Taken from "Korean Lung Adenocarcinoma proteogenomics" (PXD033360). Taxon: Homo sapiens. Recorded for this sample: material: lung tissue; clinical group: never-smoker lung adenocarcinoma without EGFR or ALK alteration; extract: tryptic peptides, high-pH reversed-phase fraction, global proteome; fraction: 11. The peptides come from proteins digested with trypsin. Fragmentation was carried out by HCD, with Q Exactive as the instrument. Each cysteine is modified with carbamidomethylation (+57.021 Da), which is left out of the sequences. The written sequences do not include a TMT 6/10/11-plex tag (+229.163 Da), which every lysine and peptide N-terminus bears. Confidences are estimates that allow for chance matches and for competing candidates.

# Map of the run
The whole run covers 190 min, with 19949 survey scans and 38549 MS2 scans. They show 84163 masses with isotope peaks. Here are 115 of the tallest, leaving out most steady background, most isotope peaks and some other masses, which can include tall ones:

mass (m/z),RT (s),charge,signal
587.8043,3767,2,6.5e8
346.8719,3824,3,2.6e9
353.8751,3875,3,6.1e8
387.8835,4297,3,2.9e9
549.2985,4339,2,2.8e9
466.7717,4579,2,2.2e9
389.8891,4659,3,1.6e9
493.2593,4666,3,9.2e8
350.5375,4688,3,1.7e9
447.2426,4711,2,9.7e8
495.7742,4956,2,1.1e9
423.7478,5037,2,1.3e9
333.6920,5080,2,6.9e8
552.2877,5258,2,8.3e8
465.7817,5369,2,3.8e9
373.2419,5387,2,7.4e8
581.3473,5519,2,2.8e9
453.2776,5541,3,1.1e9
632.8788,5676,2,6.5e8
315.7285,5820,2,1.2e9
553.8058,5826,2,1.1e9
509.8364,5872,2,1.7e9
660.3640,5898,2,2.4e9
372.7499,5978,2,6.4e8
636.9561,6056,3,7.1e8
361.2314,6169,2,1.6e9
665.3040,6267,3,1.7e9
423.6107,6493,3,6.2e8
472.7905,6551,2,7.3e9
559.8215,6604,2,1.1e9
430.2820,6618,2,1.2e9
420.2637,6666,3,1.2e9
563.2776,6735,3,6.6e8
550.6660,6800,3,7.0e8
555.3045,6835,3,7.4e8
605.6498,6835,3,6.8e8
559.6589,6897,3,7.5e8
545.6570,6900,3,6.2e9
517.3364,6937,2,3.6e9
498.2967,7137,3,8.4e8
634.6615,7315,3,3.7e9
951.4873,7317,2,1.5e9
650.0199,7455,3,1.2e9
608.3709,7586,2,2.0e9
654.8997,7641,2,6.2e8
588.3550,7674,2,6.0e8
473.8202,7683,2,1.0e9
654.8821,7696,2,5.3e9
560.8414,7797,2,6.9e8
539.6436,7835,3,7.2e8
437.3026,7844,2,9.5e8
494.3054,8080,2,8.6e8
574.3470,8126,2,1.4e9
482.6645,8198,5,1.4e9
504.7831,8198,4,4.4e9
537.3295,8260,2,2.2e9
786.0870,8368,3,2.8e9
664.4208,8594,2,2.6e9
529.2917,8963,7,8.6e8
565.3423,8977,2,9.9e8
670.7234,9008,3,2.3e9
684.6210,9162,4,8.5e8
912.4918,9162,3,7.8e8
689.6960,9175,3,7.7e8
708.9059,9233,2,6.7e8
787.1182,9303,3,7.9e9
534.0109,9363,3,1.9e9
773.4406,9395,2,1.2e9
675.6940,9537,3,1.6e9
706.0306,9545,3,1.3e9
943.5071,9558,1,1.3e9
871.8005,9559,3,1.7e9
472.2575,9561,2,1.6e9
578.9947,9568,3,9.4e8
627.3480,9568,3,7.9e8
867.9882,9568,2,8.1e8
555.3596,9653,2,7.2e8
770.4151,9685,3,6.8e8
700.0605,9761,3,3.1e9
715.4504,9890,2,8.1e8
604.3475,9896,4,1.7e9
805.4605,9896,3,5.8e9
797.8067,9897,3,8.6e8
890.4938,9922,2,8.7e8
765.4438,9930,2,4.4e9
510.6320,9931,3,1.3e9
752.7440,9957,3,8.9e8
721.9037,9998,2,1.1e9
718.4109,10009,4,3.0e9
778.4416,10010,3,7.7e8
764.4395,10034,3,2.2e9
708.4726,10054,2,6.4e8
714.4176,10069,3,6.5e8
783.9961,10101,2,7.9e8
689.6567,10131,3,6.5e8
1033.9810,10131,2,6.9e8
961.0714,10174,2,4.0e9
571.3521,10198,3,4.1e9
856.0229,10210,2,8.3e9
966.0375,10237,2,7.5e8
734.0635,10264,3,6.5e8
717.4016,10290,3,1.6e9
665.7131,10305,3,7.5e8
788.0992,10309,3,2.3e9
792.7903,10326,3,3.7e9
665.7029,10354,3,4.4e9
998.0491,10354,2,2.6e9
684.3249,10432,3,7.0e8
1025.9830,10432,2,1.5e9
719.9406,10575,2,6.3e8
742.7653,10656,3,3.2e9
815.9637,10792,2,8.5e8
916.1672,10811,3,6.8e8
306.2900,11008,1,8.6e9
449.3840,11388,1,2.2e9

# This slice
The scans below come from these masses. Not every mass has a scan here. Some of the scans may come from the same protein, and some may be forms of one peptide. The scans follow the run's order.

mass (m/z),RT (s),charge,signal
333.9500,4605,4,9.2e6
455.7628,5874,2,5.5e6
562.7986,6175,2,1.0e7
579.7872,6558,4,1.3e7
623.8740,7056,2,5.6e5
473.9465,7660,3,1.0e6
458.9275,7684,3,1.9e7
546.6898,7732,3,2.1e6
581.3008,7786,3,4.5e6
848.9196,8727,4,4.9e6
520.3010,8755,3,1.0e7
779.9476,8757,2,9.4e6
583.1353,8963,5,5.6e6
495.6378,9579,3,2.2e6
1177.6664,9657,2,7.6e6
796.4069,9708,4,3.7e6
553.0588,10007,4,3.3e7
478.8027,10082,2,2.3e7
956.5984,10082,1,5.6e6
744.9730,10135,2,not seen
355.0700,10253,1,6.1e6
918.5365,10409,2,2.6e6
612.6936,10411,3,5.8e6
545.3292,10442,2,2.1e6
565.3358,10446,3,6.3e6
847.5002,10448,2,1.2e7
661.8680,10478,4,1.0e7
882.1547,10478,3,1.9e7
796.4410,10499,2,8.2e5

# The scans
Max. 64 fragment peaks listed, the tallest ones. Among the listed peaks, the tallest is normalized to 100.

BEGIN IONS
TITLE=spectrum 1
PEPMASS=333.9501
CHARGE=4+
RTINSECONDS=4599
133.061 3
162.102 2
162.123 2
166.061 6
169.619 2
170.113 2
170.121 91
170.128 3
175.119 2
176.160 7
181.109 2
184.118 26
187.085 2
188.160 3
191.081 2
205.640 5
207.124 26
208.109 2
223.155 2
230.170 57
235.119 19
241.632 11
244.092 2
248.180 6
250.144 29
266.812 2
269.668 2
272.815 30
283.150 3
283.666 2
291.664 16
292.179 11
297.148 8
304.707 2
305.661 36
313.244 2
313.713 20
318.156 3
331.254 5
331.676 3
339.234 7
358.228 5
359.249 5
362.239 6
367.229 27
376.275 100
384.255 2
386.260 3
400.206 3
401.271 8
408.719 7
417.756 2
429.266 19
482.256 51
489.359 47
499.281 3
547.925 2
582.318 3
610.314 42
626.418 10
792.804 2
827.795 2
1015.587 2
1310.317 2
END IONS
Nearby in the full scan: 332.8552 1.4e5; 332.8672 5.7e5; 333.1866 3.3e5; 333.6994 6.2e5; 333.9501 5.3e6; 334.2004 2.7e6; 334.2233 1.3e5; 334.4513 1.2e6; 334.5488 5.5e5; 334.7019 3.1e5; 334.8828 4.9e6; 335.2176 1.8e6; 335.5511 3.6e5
Assignment: HDQPHLK
Chance of being right: 99%
Protein: Cystatin-C (CST3, P01034)
Marked peaks:
* 184.118 = b1²⁺
* 207.124 = int(PH-CO)
* 230.170 = whole tag
* 235.119 = int(PH)
* 241.632 = b2²⁺
* 244.092 = int(DQ)
* 297.148 = b3-NH3²⁺
* 305.661 = b3²⁺
* 313.713 = y3²⁺
* 339.234 = a1
* 359.249 = y1-NH3
* 362.239 = y4²⁺
* 367.229 = b1
* 376.275 = y1
* 417.756 = y5-NH3²⁺
* 482.256 = b2
* 489.359 = y2
* 582.318 = a3
* 610.314 = b3
* 626.418 = y3

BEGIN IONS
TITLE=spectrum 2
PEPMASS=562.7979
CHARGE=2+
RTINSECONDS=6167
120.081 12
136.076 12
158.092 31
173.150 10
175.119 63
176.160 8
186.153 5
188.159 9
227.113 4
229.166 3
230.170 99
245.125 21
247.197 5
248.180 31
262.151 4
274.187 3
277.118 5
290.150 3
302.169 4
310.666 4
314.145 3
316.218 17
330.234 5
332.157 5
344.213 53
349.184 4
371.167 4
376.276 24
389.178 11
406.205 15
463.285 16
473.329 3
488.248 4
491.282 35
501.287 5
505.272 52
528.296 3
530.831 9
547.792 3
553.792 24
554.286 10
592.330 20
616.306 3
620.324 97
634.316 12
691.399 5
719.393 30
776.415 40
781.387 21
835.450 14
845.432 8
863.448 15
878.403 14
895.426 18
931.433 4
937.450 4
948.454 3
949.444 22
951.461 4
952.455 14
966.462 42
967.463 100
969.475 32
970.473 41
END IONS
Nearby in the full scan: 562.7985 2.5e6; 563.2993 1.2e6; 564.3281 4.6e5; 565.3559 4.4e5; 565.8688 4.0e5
Assignment: NFEVGSSR
Chance of being right: 99%
Protein: Anamorsin (CIAPIN1, Q6FI81)
Marked peaks:
* 120.081 = Imm-F
* 158.092 = y1-NH3
* 175.119 = y1
* 230.170 = whole tag
* 245.125 = y2-NH3
* 262.151 = y2
* 277.118 = int(FE)
* 316.218 = a1
* 332.157 = y3-NH3
* 344.213 = b1
* 349.184 = y3
* 389.178 = y4-NH3
* 406.205 = y4
* 463.285 = a2
* 488.248 = y5-NH3
* 491.282 = b2
* 505.272 = y5
* 553.792 = parent-H2O²⁺
* 554.286 = parent-NH3²⁺
* 592.330 = a3
* 616.306 = y6-H2O
* 620.324 = b3
* 634.316 = y6
* 691.399 = a4
* 719.393 = b4
* 776.415 = b5
* 781.387 = y7
* 835.450 = a6
* 845.432 = b6-H2O
* 863.448 = b6

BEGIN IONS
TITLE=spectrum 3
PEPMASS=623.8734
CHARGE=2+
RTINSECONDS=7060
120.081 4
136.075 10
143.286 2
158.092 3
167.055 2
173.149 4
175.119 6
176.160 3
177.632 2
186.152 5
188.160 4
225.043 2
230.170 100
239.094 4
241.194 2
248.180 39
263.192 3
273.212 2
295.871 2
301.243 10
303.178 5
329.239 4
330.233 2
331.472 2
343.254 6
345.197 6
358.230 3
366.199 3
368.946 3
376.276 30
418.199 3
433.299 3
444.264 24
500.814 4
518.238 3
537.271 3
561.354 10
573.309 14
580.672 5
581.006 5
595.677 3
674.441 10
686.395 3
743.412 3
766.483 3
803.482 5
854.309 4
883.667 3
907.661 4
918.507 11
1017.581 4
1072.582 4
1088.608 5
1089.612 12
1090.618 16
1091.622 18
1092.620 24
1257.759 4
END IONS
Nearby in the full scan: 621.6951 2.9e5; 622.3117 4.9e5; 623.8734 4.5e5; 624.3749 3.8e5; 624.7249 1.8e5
Assignment: VDELGQK
Chance of being right: 99%
Protein: Disks large homolog 5 (DLG5, Q8TDM6)
Marked peaks:
* 230.170 = whole tag
* 301.243 = a1
* 329.239 = b1
* 376.276 = y1
* 444.264 = b2
* 561.354 = y3
* 573.309 = b3
* 674.441 = y4
* 686.395 = b4
* 743.412 = b5
* 803.482 = y5
* 918.507 = y6

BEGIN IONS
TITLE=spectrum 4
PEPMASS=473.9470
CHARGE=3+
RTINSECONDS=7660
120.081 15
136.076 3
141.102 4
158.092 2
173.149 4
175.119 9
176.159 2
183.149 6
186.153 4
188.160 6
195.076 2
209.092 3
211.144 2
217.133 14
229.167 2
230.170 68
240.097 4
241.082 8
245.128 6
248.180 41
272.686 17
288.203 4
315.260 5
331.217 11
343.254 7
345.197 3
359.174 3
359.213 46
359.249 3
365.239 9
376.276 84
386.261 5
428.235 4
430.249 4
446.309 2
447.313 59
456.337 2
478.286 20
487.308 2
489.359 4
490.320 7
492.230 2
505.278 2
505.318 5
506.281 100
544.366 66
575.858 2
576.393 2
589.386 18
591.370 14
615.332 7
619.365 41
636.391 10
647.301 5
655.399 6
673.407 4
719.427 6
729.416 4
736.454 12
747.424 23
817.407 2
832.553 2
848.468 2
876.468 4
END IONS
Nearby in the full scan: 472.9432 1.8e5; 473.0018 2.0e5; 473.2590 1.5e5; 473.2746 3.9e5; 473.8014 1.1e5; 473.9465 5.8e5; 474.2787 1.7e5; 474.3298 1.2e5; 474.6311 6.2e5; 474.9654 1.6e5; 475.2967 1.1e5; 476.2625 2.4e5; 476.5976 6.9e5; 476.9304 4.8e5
Assignment: EFIQEPAK
Chance of being right: 99%
Protein: Protein arginine N-methyltransferase 5 (PRMT5, O14744)
Marked peaks:
* 120.081 = Imm-F
* 230.170 = whole tag
* 272.686 = y3²⁺
* 331.217 = a1
* 359.213 = b1
* 359.249 = y1-NH3
* 376.276 = y1
* 447.313 = y2
* 478.286 = a2
* 506.281 = b2
* 544.366 = y3
* 591.370 = a3
* 619.365 = b3
* 655.399 = y4-H2O
* 673.407 = y4
* 719.427 = a4
* 729.416 = b4-H2O
* 747.424 = b4
* 848.468 = a5
* 876.468 = b5

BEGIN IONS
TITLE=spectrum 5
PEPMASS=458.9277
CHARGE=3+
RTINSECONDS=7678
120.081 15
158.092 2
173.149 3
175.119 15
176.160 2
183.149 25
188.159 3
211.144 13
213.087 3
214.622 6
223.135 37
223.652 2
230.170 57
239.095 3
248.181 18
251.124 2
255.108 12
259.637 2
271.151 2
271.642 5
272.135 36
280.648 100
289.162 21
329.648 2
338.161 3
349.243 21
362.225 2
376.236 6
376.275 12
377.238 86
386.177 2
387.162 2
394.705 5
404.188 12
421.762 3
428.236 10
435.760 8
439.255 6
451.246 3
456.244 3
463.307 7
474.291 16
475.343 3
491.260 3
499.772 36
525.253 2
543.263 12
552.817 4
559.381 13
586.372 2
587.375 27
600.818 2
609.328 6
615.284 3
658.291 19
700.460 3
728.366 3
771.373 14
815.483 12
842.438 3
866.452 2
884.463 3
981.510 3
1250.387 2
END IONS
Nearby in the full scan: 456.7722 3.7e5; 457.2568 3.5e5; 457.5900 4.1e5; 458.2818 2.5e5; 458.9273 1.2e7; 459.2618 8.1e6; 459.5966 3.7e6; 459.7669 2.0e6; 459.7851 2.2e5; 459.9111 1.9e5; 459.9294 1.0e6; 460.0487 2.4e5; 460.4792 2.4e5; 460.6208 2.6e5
Assignment: FPIIDDRNR
Chance of being right: 99%
Protein: Peroxiredoxin-6 (PRDX6, P30041)
Marked peaks:
* 120.081 = Imm-F
* 158.092 = y1-NH3
* 175.119 = y1
* 183.149 = int(PI-CO)
* 211.144 = int(PI)
* 214.622 = y3-NH3²⁺
* 223.135 = y3²⁺
* 230.170 = whole tag
* 271.151 = y2-H2O
* 271.642 = y4-H2O²⁺
* 272.135 = y2-NH3
* 280.648 = y4²⁺
* 289.162 = y2
* 329.648 = y5-NH3²⁺
* 338.161 = y5²⁺
* 349.243 = a1
* 377.238 = b1
* 386.177 = int(DRN)
* 387.162 = int(DDR)
* 394.705 = y6²⁺
* 428.236 = y3-NH3
* 439.255 = int(PIID)
* 451.246 = y7²⁺
* 474.291 = b2
* 491.260 = y8-NH3²⁺
* 499.772 = y8²⁺
* 543.263 = y4-NH3
* 559.381 = a3
* 587.375 = b3
* 658.291 = y5-NH3
* 700.460 = b4
* 771.373 = y6-NH3
* 815.483 = b5
* 884.463 = y7-NH3
* 981.510 = y8-NH3

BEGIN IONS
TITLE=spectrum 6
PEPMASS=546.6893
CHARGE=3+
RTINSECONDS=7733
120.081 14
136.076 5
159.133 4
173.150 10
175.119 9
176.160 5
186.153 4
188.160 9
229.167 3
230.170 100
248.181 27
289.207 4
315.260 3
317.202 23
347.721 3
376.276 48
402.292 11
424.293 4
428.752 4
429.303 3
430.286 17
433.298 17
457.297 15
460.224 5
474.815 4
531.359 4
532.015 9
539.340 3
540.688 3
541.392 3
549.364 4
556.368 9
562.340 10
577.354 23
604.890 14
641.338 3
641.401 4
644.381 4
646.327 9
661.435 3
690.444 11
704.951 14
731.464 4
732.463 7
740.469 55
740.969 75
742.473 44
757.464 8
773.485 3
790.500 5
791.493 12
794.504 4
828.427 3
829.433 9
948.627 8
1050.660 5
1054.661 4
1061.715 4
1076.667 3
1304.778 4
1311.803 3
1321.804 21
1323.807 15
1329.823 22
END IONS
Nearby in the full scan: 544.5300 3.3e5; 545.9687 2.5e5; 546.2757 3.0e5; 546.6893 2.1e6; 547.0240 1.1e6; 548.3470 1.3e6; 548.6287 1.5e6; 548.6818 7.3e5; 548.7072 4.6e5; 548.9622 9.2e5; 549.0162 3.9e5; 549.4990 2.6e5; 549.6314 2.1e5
Assignment: SIFLTNKK
Chance of being right: 99%
Protein: Protein arginine N-methyltransferase 5 (PRMT5, O14744)
Marked peaks:
* 120.081 = Imm-F
* 230.170 = whole tag
* 289.207 = a1
* 317.202 = b1
* 376.276 = y1
* 402.292 = a2
* 424.293 = y3²⁺
* 430.286 = b2
* 474.815 = y4²⁺
* 531.359 = y5²⁺
* 540.688 = parent-H2O³⁺
* 549.364 = a3
* 577.354 = b3
* 604.890 = y6²⁺
* 661.435 = y7²⁺
* 690.444 = b4
* 773.485 = b5-H2O
* 791.493 = b5
* 948.627 = y4
* 1061.715 = y5

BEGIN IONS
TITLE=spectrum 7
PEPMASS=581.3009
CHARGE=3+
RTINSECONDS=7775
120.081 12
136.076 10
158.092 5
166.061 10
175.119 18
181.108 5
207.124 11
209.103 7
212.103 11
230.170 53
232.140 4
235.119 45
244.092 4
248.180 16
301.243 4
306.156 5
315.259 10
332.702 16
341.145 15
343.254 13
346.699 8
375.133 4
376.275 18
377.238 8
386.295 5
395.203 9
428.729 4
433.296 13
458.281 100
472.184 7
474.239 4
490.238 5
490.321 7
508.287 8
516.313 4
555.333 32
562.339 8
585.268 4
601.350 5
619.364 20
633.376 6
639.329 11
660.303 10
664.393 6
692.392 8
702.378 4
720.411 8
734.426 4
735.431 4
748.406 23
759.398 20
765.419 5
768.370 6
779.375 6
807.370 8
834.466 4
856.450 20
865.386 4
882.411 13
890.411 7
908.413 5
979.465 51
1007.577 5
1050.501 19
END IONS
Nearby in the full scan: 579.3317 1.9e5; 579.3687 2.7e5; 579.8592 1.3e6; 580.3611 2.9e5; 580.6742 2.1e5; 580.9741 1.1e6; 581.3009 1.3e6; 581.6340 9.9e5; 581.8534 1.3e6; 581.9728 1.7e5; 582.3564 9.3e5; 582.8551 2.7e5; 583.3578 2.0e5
Assignment: IDPHAPNEMLYGR
Chance of being right: 99%
Protein: Glutathione S-transferase LANCL1 (LANCL1, O43813)
Marked peaks:
* 136.076 = Imm-Y
* 158.092 = y1-NH3
* 175.119 = y1
* 181.108 = int(HA-CO)
* 207.124 = int(PH-CO)
* 209.103 = int(HA)
* 212.103 = int(PN)
* 230.170 = whole tag
* 232.140 = y2
* 235.119 = int(PH)
* 244.092 = int(NE)
* 306.156 = int(PHA)
* 315.259 = a1
* 341.145 = int(PNE)
* 343.254 = b1
* 346.699 = b4²⁺
* 375.133 = int(NEM)
* 395.203 = y3
* 458.281 = b2
* 472.184 = int(PNEM)
* 490.238 = y8²⁺
* 508.287 = y4
* 555.333 = b3
* 585.268 = int(PNEML)
* 639.329 = y5
* 664.393 = a4
* 692.392 = b4
* 768.370 = y6
* 865.386 = y7-NH3
* 882.411 = y7
* 979.465 = y8
* 1050.501 = y9

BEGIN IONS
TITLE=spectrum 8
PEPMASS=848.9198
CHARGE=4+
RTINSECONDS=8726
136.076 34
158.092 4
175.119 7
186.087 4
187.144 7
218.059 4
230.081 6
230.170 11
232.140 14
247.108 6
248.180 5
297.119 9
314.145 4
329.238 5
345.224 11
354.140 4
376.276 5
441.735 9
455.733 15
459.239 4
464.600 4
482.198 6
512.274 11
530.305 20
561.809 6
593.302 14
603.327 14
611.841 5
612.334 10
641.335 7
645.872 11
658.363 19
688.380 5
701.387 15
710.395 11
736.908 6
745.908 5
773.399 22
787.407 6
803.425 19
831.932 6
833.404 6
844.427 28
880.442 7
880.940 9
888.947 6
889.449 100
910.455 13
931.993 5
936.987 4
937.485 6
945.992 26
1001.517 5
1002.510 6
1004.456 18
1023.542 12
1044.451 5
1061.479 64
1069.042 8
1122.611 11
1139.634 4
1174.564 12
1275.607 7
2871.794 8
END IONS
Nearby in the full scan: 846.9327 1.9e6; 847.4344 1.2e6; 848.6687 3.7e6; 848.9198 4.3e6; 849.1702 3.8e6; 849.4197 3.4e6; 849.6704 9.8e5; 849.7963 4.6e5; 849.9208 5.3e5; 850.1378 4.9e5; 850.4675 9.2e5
Assignment: VASGNDHLVM[+15.9949]LTADGDLYTLGCGEQGQLGR
Chance of being right: 99%
Protein: Regulator of chromosome condensation (RCC1, P18754)
Marked peaks:
* 136.076 = Imm-Y
* 158.092 = y1-NH3
* 175.119 = y1
* 186.087 = int(QG)
* 218.059 = int(GC)
* 230.170 = whole tag
* 232.140 = y2
* 314.145 = int(QGQ)
* 329.238 = b1
* 345.224 = y3
* 455.733 = b7²⁺
* 512.274 = b8²⁺
* 530.305 = y5
* 561.809 = b9²⁺
* 773.399 = b6
* 787.407 = y7
* 844.427 = y8
* 910.455 = b7
* 1004.456 = y9
* 1023.542 = b8
* 1044.451 = y10-NH3
* 1061.479 = y10
* 1122.611 = b9
* 1174.564 = y11
* 1275.607 = y12

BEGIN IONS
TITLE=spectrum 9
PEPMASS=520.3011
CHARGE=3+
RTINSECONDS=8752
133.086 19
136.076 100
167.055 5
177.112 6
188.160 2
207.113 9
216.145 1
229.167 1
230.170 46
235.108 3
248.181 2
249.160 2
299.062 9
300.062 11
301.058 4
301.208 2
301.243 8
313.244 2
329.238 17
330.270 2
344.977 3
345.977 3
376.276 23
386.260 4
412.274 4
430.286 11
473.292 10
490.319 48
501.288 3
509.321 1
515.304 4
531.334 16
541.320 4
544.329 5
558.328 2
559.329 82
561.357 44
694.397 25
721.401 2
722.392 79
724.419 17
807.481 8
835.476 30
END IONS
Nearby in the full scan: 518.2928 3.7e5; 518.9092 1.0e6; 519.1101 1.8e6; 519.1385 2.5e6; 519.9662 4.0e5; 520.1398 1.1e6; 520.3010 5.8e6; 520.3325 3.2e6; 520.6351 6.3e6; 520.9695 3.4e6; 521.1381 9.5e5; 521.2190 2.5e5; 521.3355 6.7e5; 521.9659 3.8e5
Assignment: VTEYLYANK
Chance of being right: 99%
Protein: NAD-dependent malic enzyme, mitochondrial (ME2, P23368)
Marked peaks:
* 136.076 = Imm-Y
* 207.113 = int(YA-CO)
* 230.170 = whole tag
* 235.108 = int(YA)
* 301.243 = a1
* 329.238 = b1
* 376.276 = y1
* 412.274 = b2-H2O
* 430.286 = b2
* 473.292 = y2-NH3
* 490.319 = y2
* 531.334 = a3
* 541.320 = b3-H2O
* 544.329 = y3-NH3
* 559.329 = b3
* 561.357 = y3
* 694.397 = a4
* 722.392 = b4
* 724.419 = y4
* 807.481 = a5
* 835.476 = b5

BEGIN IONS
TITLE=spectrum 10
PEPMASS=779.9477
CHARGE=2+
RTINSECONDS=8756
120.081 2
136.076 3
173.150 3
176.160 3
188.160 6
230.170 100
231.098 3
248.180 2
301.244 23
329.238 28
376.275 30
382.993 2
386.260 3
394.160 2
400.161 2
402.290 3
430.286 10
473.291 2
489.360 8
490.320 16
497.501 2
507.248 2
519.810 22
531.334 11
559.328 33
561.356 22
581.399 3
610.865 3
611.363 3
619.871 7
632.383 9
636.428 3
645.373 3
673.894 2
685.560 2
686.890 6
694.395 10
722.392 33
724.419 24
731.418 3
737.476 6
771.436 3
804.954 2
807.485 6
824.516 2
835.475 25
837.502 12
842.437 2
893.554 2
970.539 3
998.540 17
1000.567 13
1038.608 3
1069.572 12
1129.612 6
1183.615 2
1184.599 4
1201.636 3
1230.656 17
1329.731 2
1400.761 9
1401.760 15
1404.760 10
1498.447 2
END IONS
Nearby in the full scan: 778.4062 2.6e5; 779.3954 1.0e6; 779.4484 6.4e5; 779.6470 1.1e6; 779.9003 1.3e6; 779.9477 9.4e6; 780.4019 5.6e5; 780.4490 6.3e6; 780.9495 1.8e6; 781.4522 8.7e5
The same neutral mass as scan 9, at another charge and at about the same time. Recurring here: that scan's b2, b3, b4, b5, y1, y2, y3 and y4.
Assignment: VTEYLYANK
Chance of being right: 99%
Protein: NAD-dependent malic enzyme, mitochondrial (ME2, P23368)
Marked peaks:
* 136.076 = Imm-Y
* 230.170 = whole tag
* 231.098 = int(TE)
* 301.244 = a1
* 329.238 = b1
* 376.275 = y1
* 394.160 = int(TEY)
* 402.290 = a2
* 430.286 = b2
* 473.291 = y2-NH3
* 490.320 = y2
* 507.248 = int(TEYL)
* 531.334 = a3
* 559.328 = b3
* 561.356 = y3
* 694.395 = a4
* 722.392 = b4
* 724.419 = y4
* 771.436 = parent-NH3²⁺
* 807.485 = a5
* 835.475 = b5
* 837.502 = y5
* 970.539 = a6
* 998.540 = b6
* 1000.567 = y6
* 1069.572 = b7
* 1129.612 = y7
* 1183.615 = b8
* 1230.656 = y8

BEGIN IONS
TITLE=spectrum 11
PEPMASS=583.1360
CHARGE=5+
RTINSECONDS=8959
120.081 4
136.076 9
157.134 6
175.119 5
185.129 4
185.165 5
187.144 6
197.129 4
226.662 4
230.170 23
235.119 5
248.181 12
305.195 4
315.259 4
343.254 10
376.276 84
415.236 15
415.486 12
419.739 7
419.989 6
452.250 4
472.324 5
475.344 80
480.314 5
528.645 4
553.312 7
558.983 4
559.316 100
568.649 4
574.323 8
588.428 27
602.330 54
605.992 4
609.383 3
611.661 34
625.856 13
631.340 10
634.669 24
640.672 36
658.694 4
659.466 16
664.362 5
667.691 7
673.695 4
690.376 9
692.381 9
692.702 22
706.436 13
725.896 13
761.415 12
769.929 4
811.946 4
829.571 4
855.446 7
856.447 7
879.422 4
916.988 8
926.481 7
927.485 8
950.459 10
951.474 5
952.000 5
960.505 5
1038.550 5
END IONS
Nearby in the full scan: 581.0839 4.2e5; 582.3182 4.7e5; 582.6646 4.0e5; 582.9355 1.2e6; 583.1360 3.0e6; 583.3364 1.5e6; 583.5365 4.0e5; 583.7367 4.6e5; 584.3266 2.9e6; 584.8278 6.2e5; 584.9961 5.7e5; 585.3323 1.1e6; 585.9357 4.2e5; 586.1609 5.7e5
Assignment: LHTIVRGEDEAAM[+15.9949]VESVGLALVK
Chance of being right: 90%
Protein: Bifunctional UDP-N-acetylglucosamine 2-epimerase/N-acetylmannosamine kinase (GNE, Q9Y223)
Marked peaks:
* 230.170 = whole tag
* 315.259 = a1
* 343.254 = b1
* 376.276 = y1
* 475.344 = y2
* 480.314 = b2
* 588.428 = y3
* 625.856 = b9²⁺
* 659.466 = y4
* 690.376 = b10²⁺
* 725.896 = b11²⁺
* 761.415 = b12²⁺
* 829.571 = y6

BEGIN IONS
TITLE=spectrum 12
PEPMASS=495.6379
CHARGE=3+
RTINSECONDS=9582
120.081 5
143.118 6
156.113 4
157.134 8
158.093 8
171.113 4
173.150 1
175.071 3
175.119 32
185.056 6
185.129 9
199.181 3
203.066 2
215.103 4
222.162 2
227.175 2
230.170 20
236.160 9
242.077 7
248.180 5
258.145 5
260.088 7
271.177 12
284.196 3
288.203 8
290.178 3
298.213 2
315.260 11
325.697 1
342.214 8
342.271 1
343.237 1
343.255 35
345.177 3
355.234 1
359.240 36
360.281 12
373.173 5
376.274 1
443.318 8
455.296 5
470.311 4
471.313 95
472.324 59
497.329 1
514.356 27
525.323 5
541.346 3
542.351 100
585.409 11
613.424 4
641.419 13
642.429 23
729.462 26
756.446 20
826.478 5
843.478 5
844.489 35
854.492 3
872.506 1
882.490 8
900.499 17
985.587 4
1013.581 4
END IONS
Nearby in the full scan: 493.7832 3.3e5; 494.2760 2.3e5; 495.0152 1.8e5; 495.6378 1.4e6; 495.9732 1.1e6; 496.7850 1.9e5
Assignment: LQAVDSGLIALR
Chance of being right: 99%
Protein: Structural maintenance of chromosomes protein 5 (SMC5, Q8IY18)
Marked peaks:
* 143.118 = int(AV-CO)
* 157.134 = int(IA-CO)
* 158.093 = y1-NH3
* 171.113 = int(AV)
* 175.071 = int(DS-CO)
* 175.119 = y1
* 185.056 = int(DS-H2O)
* 185.129 = int(IA)
* 199.181 = int(LI-CO)
* 203.066 = int(DS)
* 215.103 = int(VD)
* 227.175 = int(LI)
* 230.170 = whole tag
* 242.077 = int(DSG-H2O)
* 258.145 = int(SGL)
* 260.088 = int(DSG)
* 271.177 = y2-NH3
* 284.196 = int(GLI)
* 288.203 = y2
* 298.213 = int(LIA)
* 315.260 = a1
* 342.214 = y3-NH3
* 343.255 = b1
* 355.234 = int(GLIA)
* 359.240 = y3
* 373.173 = int(AVDS)
* 443.318 = a2
* 455.296 = y4-NH3
* 471.313 = b2
* 472.324 = y4
* 514.356 = a3
* 525.323 = b3-NH3
* 542.351 = b3
* 585.409 = y5
* 613.424 = a4
* 641.419 = b4
* 642.429 = y6
* 729.462 = y7
* 756.446 = b5
* 826.478 = y8-H2O
* 843.478 = b6
* 844.489 = y8
* 872.506 = a7
* 882.490 = b7-H2O
* 900.499 = b7
* 985.587 = a8
* 1013.581 = b8

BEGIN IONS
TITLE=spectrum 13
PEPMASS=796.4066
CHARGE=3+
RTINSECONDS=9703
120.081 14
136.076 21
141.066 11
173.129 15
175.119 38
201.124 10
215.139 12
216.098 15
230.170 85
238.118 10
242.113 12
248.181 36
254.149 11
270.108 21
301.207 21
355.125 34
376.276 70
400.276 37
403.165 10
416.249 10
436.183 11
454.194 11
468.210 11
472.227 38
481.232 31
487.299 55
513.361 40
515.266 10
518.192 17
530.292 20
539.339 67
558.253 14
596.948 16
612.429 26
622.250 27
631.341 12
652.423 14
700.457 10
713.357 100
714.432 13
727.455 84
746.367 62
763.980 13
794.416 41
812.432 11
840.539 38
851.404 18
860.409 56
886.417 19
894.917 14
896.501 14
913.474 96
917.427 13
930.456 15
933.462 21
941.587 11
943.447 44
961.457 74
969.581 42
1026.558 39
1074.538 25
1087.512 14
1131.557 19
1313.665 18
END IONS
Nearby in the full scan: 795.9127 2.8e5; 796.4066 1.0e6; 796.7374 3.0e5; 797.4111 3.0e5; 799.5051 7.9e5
Assignment: WNTDNTLGTEITVED[-18.0106]QLAR
Chance of being right: 55%
Competing matches: WNTDNTLGTEITVE[-18.0106]DQLAR (prob. 35%)
Localization is not certain.
Protein: Non-selective voltage-gated ion channel VDAC1 (VDAC1, P21796)
Marked peaks (top candidate):
* 175.119 = y1
* 230.170 = whole tag
* 355.125 = int(ED[-18.0106]Q)
* 416.249 = b1
* 454.194 = int(VED[-18.0106]Q)
* 468.210 = int(ED[-18.0106]QL)
* 487.299 = y4
* 530.292 = b2
* 631.341 = b3
* 713.357 = y6
* 746.367 = b4
* 794.416 = y7-H2O
* 812.432 = y7
* 860.409 = b5
* 913.474 = y8
* 933.462 = a6
* 943.447 = b6-H2O
* 961.457 = b6
* 1026.558 = y9
* 1074.538 = b7
* 1131.557 = b8
* 1313.665 = y12

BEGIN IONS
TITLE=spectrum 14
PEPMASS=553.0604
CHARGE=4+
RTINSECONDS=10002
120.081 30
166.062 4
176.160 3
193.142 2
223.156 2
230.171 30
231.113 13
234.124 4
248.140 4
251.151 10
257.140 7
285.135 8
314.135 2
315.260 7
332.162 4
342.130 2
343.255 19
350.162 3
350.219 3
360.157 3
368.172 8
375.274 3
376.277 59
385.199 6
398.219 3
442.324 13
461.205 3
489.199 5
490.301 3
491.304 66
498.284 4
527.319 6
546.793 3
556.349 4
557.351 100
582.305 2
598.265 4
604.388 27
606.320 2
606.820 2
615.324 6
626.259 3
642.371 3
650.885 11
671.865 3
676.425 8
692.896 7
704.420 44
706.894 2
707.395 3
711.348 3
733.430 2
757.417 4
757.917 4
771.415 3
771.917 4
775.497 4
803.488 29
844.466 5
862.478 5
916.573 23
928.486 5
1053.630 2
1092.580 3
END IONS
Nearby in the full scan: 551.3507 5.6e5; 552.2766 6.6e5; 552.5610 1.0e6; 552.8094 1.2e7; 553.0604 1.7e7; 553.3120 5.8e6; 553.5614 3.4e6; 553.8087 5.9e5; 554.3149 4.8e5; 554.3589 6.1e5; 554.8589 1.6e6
Assignment: LVDFVIHFM[+15.9949]EEIDK
Chance of being right: 90%
Protein: Actin-related protein 2/3 complex subunit 4 (ARPC4, P59998)
Marked peaks:
* 120.081 = Imm-F
* 223.156 = int(IH-CO)
* 230.171 = whole tag
* 251.151 = int(IH)
* 257.140 = int(HF-CO)
* 285.135 = int(HF)
* 315.260 = a1
* 343.255 = b1
* 350.219 = int(VIH)
* 376.277 = y1
* 398.219 = int(IHF)
* 442.324 = b2
* 491.304 = y2
* 527.319 = b7²⁺
* 557.351 = b3
* 604.388 = y3
* 676.425 = a4
* 704.420 = b4
* 733.430 = y4
* 775.497 = a5
* 803.488 = b5
* 844.466 = y5-H2O
* 862.478 = y5
* 916.573 = b6
* 1053.630 = b7
* 1092.580 = y7-CH4SO

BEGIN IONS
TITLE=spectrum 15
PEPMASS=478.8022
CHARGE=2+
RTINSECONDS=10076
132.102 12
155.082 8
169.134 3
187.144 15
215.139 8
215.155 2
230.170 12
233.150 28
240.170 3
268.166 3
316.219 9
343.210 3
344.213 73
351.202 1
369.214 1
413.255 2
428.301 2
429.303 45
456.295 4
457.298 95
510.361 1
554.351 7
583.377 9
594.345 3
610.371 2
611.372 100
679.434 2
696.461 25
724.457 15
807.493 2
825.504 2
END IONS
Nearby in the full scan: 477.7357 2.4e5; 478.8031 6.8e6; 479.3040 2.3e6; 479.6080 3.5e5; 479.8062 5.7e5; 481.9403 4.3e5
Assignment: NIPGITL
Chance of being right: 99%
Protein: Large ribosomal subunit protein uL4 (RPL4, P36578)
Marked peaks:
* 132.102 = y1
* 155.082 = int(PG)
* 215.139 = y2-H2O
* 230.170 = whole tag
* 233.150 = y2
* 268.166 = int(IPG)
* 316.219 = a1
* 344.213 = b1
* 369.214 = int(PGIT)
* 429.303 = a2
* 457.298 = b2
* 554.351 = b3
* 583.377 = a4
* 594.345 = b4-NH3
* 611.372 = b4
* 696.461 = a5
* 724.457 = b5
* 807.493 = b6-H2O
* 825.504 = b6

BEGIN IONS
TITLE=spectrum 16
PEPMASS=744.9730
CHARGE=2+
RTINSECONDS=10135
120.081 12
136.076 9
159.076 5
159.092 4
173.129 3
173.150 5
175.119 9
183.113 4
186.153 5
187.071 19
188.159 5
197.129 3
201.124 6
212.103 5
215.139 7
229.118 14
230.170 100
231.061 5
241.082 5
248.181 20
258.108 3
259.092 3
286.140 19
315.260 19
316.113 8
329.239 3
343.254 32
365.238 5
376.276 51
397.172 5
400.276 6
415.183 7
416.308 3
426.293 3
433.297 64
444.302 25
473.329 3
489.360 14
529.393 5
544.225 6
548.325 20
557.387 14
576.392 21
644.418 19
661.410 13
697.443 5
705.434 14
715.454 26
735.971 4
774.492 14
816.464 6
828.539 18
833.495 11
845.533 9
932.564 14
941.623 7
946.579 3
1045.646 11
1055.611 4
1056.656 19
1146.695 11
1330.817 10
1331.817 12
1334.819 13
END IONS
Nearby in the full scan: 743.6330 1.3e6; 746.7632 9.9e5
Assignment: LTLSALLDGK
Chance of being right: 65%
Competing matches: LTLSALIDGK (prob. 30%)
The sequence fits with Ile and with Leu.
Protein: Non-selective voltage-gated ion channel VDAC1 (VDAC1, P21796) (or a close relative)
Marked peaks (top candidate):
* 159.076 = int(SA)
* 173.129 = int(LS-CO)
* 183.113 = int(LS-H2O)
* 197.129 = int(TL-H2O)
* 201.124 = int(LS)
* 215.139 = int(TL)
* 229.118 = int(LD)
* 230.170 = whole tag
* 286.140 = int(LDG)
* 315.260 = a1
* 343.254 = b1
* 376.276 = y1
* 416.308 = a2
* 426.293 = b2-H2O
* 433.297 = y2
* 444.302 = b2
* 529.393 = a3
* 548.325 = y3
* 557.387 = b3
* 644.418 = b4
* 661.410 = y4
* 697.443 = b5-H2O
* 715.454 = b5
* 735.971 = parent-H2O²⁺
* 774.492 = y5
* 828.539 = b6
* 845.533 = y6
* 932.564 = y7
* 941.623 = b7
* 1045.646 = y8
* 1056.656 = b8
* 1146.695 = y9

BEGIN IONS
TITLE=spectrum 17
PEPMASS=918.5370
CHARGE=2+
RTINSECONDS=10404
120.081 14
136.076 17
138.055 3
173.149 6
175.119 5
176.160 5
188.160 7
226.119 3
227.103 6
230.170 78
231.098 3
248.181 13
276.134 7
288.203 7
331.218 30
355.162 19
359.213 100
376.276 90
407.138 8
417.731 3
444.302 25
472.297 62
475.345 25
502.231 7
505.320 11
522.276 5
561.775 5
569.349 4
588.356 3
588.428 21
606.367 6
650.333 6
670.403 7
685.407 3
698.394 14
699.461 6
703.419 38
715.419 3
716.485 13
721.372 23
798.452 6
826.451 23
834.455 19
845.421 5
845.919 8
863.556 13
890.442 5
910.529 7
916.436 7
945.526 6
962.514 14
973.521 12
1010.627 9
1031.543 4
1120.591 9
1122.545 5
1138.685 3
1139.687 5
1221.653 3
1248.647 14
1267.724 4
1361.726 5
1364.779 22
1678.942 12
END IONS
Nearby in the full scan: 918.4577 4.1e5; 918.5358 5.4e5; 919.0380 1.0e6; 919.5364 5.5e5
Assignment: ELPEQFFQLVK
Chance of being right: 99%
Protein: Leucine-rich repeat-containing protein 1 (LRRC1, Q9BTT6)
Marked peaks:
* 120.081 = Imm-F
* 227.103 = int(PE)
* 230.170 = whole tag
* 276.134 = int(QF)
* 331.218 = a1
* 355.162 = int(PEQ)
* 359.213 = b1
* 376.276 = y1
* 444.302 = a2
* 472.297 = b2
* 475.345 = y2
* 502.231 = int(PEQF)
* 569.349 = b3
* 588.428 = y3
* 698.394 = b4
* 699.461 = y4-NH3
* 716.485 = y4
* 798.452 = a5
* 826.451 = b5
* 863.556 = y5
* 945.526 = a6
* 973.521 = b6
* 1010.627 = y6
* 1120.591 = b7
* 1138.685 = y7
* 1248.647 = b8
* 1267.724 = y8
* 1361.726 = b9
* 1364.779 = y9

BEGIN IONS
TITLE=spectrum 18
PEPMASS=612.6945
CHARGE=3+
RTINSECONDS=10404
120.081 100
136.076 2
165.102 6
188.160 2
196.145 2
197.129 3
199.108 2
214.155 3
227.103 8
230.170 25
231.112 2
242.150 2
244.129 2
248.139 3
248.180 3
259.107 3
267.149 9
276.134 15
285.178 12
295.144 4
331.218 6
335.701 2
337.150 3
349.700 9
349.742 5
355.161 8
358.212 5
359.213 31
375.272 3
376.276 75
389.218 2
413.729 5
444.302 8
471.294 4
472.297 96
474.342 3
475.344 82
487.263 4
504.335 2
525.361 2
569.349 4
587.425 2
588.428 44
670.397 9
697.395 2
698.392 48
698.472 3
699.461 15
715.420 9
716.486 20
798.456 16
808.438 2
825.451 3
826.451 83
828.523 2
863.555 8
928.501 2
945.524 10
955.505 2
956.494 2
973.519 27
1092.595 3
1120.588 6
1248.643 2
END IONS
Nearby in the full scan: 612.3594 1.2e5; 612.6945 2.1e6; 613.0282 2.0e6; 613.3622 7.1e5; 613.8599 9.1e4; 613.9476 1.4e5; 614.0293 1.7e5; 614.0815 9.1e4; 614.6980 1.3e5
The same neutral mass as scan 17, at another charge and at about the same time. The peaks in common include that scan's b6, b7, b8, y1, y2, y3, y4 and y5.
Assignment: ELPEQFFQLVK
Chance of being right: 99%
Protein: Leucine-rich repeat-containing protein 1 (LRRC1, Q9BTT6)
Marked peaks:
* 120.081 = Imm-F
* 199.108 = int(PE-CO)
* 214.155 = int(QL-CO)
* 227.103 = int(PE)
* 230.170 = whole tag
* 242.150 = int(QL)
* 248.139 = int(QF-CO)
* 267.149 = int(FF-CO)
* 276.134 = int(QF)
* 295.144 = int(FF)
* 331.218 = a1
* 337.150 = int(PEQ-H2O)
* 355.161 = int(PEQ)
* 359.213 = b1
* 376.276 = y1
* 389.218 = int(FQL)
* 444.302 = a2
* 472.297 = b2
* 475.344 = y2
* 569.349 = b3
* 588.428 = y3
* 670.397 = a4
* 698.392 = b4
* 698.472 = y4-H2O
* 699.461 = y4-NH3
* 716.486 = y4
* 798.456 = a5
* 808.438 = b5-H2O
* 826.451 = b5
* 863.555 = y5
* 945.524 = a6
* 955.505 = b6-H2O
* 956.494 = b6-NH3
* 973.519 = b6
* 1092.595 = a7
* 1120.588 = b7
* 1248.643 = b8

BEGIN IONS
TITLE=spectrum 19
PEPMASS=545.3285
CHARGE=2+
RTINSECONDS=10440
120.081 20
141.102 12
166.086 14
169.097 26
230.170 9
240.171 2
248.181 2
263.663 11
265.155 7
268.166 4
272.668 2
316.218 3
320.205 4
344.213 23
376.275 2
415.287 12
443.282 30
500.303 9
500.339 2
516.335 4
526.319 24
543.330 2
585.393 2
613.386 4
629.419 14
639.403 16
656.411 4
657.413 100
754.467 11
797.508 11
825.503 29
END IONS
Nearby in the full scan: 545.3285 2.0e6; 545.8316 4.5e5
Assignment: NVTLPAVF
Chance of being right: 99%
Protein: Large ribosomal subunit protein uL4 (RPL4, P36578)
Marked peaks:
* 120.081 = Imm-F
* 141.102 = int(PA-CO)
* 166.086 = y1
* 169.097 = int(PA)
* 230.170 = whole tag
* 265.155 = y2
* 268.166 = int(PAV)
* 316.218 = a1
* 344.213 = b1
* 415.287 = a2
* 443.282 = b2
* 516.335 = a3
* 526.319 = b3-H2O
* 629.419 = a4
* 639.403 = b4-H2O
* 657.413 = b4
* 754.467 = b5
* 797.508 = a6
* 825.503 = b6

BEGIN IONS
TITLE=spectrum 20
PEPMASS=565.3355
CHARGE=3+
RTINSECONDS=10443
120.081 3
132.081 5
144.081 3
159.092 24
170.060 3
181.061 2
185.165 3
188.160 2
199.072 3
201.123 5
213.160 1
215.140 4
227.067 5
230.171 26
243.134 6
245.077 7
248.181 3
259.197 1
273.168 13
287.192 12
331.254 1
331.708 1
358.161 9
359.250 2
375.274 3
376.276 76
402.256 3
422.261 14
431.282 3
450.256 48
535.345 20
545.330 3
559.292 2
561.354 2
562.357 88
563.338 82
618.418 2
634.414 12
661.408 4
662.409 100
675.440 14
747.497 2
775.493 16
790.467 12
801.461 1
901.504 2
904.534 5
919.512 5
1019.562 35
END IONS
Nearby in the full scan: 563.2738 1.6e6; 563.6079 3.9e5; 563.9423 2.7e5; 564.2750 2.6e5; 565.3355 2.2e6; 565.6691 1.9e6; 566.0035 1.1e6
Assignment: GYIVIEDLWK
Chance of being right: 99%
Protein: MICOS complex subunit MIC26 (APOO, Q9BUR5)
Marked peaks:
* 159.092 = Imm-W
* 185.165 = int(IV-CO)
* 213.160 = int(IV)
* 215.140 = int(IE-CO)
* 227.067 = int(ED-H2O)
* 230.171 = whole tag
* 243.134 = int(IE)
* 245.077 = int(ED)
* 259.197 = a1
* 273.168 = y2-NH3²⁺
* 287.192 = b1
* 358.161 = int(IED)
* 359.250 = y1-NH3
* 376.276 = y1
* 422.261 = a2
* 450.256 = b2
* 535.345 = a3
* 545.330 = b3-H2O
* 562.357 = y2
* 563.338 = b3
* 634.414 = a4
* 662.409 = b4
* 675.440 = y3
* 747.497 = a5
* 775.493 = b5
* 790.467 = y4
* 901.504 = y5-H2O
* 904.534 = b6
* 919.512 = y5
* 1019.562 = b7

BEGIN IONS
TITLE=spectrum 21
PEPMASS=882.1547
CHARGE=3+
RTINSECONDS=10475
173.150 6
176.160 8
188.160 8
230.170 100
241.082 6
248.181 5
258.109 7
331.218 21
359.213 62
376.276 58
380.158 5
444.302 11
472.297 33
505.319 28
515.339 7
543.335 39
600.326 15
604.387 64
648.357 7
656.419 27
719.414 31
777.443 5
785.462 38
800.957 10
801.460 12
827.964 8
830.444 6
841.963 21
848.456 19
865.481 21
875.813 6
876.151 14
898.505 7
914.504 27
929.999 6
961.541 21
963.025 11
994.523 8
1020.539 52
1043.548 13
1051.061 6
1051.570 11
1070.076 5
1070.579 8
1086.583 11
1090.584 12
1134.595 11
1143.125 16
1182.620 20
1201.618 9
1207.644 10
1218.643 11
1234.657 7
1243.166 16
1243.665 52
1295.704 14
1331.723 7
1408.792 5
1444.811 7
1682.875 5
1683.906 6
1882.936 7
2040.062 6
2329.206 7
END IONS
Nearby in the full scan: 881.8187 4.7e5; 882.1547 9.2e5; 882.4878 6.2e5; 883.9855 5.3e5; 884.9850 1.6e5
Assignment: ELALEEERLIQELEDVEK isolated at M+1
Chance of being right: 99%
Protein: Beclin-1 (BECN1, Q14457)
Marked peaks:
* 230.170 = whole tag
* 258.109 = int(QE)
* 331.218 = a1
* 359.213 = b1
* 376.276 = y1
* 444.302 = a2
* 472.297 = b2
* 505.319 = y2
* 515.339 = a3
* 543.335 = b3
* 600.326 = b8²⁺
* 604.387 = y3
* 648.357 = b9-NH3²⁺
* 656.419 = b4
* 719.414 = y4
* 777.443 = b11²⁺
* 785.462 = b5
* 800.957 = y11²⁺
* 801.460 = y11²⁺ 13C
* 830.444 = y5-H2O
* 841.963 = b12²⁺
* 848.456 = y5
* 865.481 = y12²⁺
* 875.813 = parent-H2O³⁺
* 876.151 = parent-NH3³⁺
* 898.505 = b13²⁺
* 914.504 = b6
* 929.999 = y13²⁺
* 961.541 = y6
* 963.025 = b14²⁺
* 994.523 = y14²⁺
* 1020.539 = b15²⁺
* 1043.548 = b7
* 1051.061 = y15²⁺
* 1051.570 = y15²⁺ 13C
* 1070.076 = b16²⁺
* 1070.579 = b16²⁺ 13C
* 1086.583 = y16²⁺
* 1090.584 = y7
* 1134.595 = b17²⁺
* 1143.125 = y17²⁺
* 1182.620 = b8-NH3
* 1201.618 = y8-NH3
* 1218.643 = y8
* 1295.704 = b9-NH3
* 1331.723 = y9
* 1408.792 = b10-NH3
* 1444.811 = y10
* 2040.062 = b15

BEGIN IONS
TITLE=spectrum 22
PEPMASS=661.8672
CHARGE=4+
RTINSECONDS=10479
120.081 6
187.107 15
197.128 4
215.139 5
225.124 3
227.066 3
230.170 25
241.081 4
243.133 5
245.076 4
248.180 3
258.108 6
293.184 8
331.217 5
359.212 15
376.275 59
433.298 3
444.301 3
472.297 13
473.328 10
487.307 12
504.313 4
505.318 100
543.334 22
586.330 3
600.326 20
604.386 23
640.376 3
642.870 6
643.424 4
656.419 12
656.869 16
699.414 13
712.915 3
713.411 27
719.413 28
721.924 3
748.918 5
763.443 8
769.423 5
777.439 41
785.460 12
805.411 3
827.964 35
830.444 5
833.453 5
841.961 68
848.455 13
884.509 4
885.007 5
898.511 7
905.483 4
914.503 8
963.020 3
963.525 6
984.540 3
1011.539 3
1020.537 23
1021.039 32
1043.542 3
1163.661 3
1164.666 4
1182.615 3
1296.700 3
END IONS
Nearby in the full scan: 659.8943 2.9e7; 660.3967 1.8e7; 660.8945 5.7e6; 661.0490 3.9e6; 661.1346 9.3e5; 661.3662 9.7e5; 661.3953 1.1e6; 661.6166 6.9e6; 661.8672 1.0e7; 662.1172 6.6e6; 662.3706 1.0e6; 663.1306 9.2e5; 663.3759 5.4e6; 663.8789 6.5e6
Assignment: ELALEEERLIQELEDVEK isolated at M+1
Chance of being right: 99%
Protein: Beclin-1 (BECN1, Q14457)
Marked peaks:
* 215.139 = int(LE-CO)
* 225.124 = int(LE-H2O)
* 227.066 = int(ED-H2O)
* 230.170 = whole tag
* 243.133 = int(LE)
* 245.076 = int(ED)
* 258.108 = int(QE)
* 331.217 = a1
* 359.212 = b1
* 376.275 = y1
* 444.301 = a2
* 472.297 = b2
* 487.307 = y2-H2O
* 505.318 = y2
* 543.334 = b3
* 600.326 = b8²⁺
* 604.386 = y3
* 656.419 = b4
* 656.869 = b9²⁺
* 713.411 = b10²⁺
* 719.413 = y4
* 777.439 = b11²⁺
* 785.460 = b5
* 830.444 = y5-H2O
* 833.453 = b12-NH3²⁺
* 841.961 = b12²⁺
* 848.455 = y5
* 898.511 = b13²⁺
* 914.503 = b6
* 963.020 = b14²⁺
* 963.525 = b14²⁺ 13C
* 1011.539 = b15-H2O²⁺
* 1020.537 = b15²⁺
* 1021.039 = b15²⁺ 13C
* 1043.542 = b7
* 1182.615 = b8-NH3

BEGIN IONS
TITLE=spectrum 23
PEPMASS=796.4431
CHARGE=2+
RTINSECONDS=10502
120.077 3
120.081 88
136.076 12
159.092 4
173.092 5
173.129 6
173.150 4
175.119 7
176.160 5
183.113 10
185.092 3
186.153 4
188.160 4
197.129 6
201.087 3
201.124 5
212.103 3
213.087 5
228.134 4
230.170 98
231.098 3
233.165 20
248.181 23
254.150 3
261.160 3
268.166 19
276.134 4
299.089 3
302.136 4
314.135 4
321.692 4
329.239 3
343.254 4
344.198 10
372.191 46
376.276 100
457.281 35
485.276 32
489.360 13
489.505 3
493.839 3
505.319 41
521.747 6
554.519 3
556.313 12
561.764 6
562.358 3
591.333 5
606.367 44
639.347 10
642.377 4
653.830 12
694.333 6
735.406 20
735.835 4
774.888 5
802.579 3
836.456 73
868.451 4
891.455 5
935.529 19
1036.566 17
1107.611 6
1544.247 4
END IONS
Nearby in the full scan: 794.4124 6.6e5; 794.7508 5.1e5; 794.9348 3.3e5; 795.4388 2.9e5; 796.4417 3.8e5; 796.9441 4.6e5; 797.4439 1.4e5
Assignment: no peptide assigned

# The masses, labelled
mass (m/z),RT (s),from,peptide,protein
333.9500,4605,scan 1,HDQPHLK,CST3
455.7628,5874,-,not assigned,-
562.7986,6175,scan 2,NFEVGSSR,CIAPIN1
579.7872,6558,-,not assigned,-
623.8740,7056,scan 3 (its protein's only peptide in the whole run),VDELGQK,DLG5 (rests on one peptide)
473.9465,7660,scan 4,EFIQEPAK,PRMT5
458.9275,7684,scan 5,FPIIDDRNR,PRDX6
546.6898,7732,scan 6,SIFLTNKK,PRMT5
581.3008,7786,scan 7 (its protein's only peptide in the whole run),IDPHAPNEMLYGR,LANCL1 (rests on one peptide)
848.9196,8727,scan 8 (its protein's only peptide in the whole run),VASGNDHLVM[+15.9949]LTADGDLYTLGCGEQGQLGR,RCC1 (rests on one peptide)
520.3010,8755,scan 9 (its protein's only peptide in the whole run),VTEYLYANK,ME2 (rests on one peptide)
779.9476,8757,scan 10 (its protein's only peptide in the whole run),VTEYLYANK,ME2 (rests on one peptide)
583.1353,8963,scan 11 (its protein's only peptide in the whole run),LHTIVRGEDEAAM[+15.9949]VESVGLALVK,GNE (rests on one peptide)
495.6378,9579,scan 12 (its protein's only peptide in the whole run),LQAVDSGLIALR,SMC5 (rests on one peptide)
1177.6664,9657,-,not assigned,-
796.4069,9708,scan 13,WNTDNTLGTEITVED[-18.0106]QLAR (site uncertain),VDAC1
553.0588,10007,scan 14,LVDFVIHFM[+15.9949]EEIDK,ARPC4
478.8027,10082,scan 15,NIPGITL,RPL4
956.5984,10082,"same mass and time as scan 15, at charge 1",NIPGITL,RPL4
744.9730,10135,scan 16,LTLSALLDGK (I or L uncertain),VDAC1 (or a close relative)
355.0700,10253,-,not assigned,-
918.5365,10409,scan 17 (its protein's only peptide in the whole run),ELPEQFFQLVK,LRRC1 (rests on one peptide)
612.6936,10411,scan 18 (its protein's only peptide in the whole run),ELPEQFFQLVK,LRRC1 (rests on one peptide)
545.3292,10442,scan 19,NVTLPAVF,RPL4
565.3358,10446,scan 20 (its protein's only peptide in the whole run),GYIVIEDLWK,APOO (rests on one peptide)
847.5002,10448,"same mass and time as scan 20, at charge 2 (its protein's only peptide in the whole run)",GYIVIEDLWK,APOO (rests on one peptide)
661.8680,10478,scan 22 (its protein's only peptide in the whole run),ELALEEERLIQELEDVEK isolated at M+1,BECN1 (rests on one peptide)
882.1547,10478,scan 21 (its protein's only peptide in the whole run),ELALEEERLIQELEDVEK isolated at M+1,BECN1 (rests on one peptide)
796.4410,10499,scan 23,not assigned,-

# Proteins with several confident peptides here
- Scans 4 and 6: 2 peptides of Protein arginine N-methyltransferase 5 (PRMT5, O14744). These scans cover residues 53-60 and 234-241 of its 637 residues.
- Scans 13 and 16: 2 peptides of Non-selective voltage-gated ion channel VDAC1 (VDAC1, P21796). These scans cover residues 75-93 and 257-266 of its 283 residues. 1 of the peptides could also come from a close relative.
- Scans 15 and 19: 2 peptides of Large ribosomal subunit protein uL4 (RPL4, P36578). These scans cover residues 21-28 and 223-229 of its 427 residues.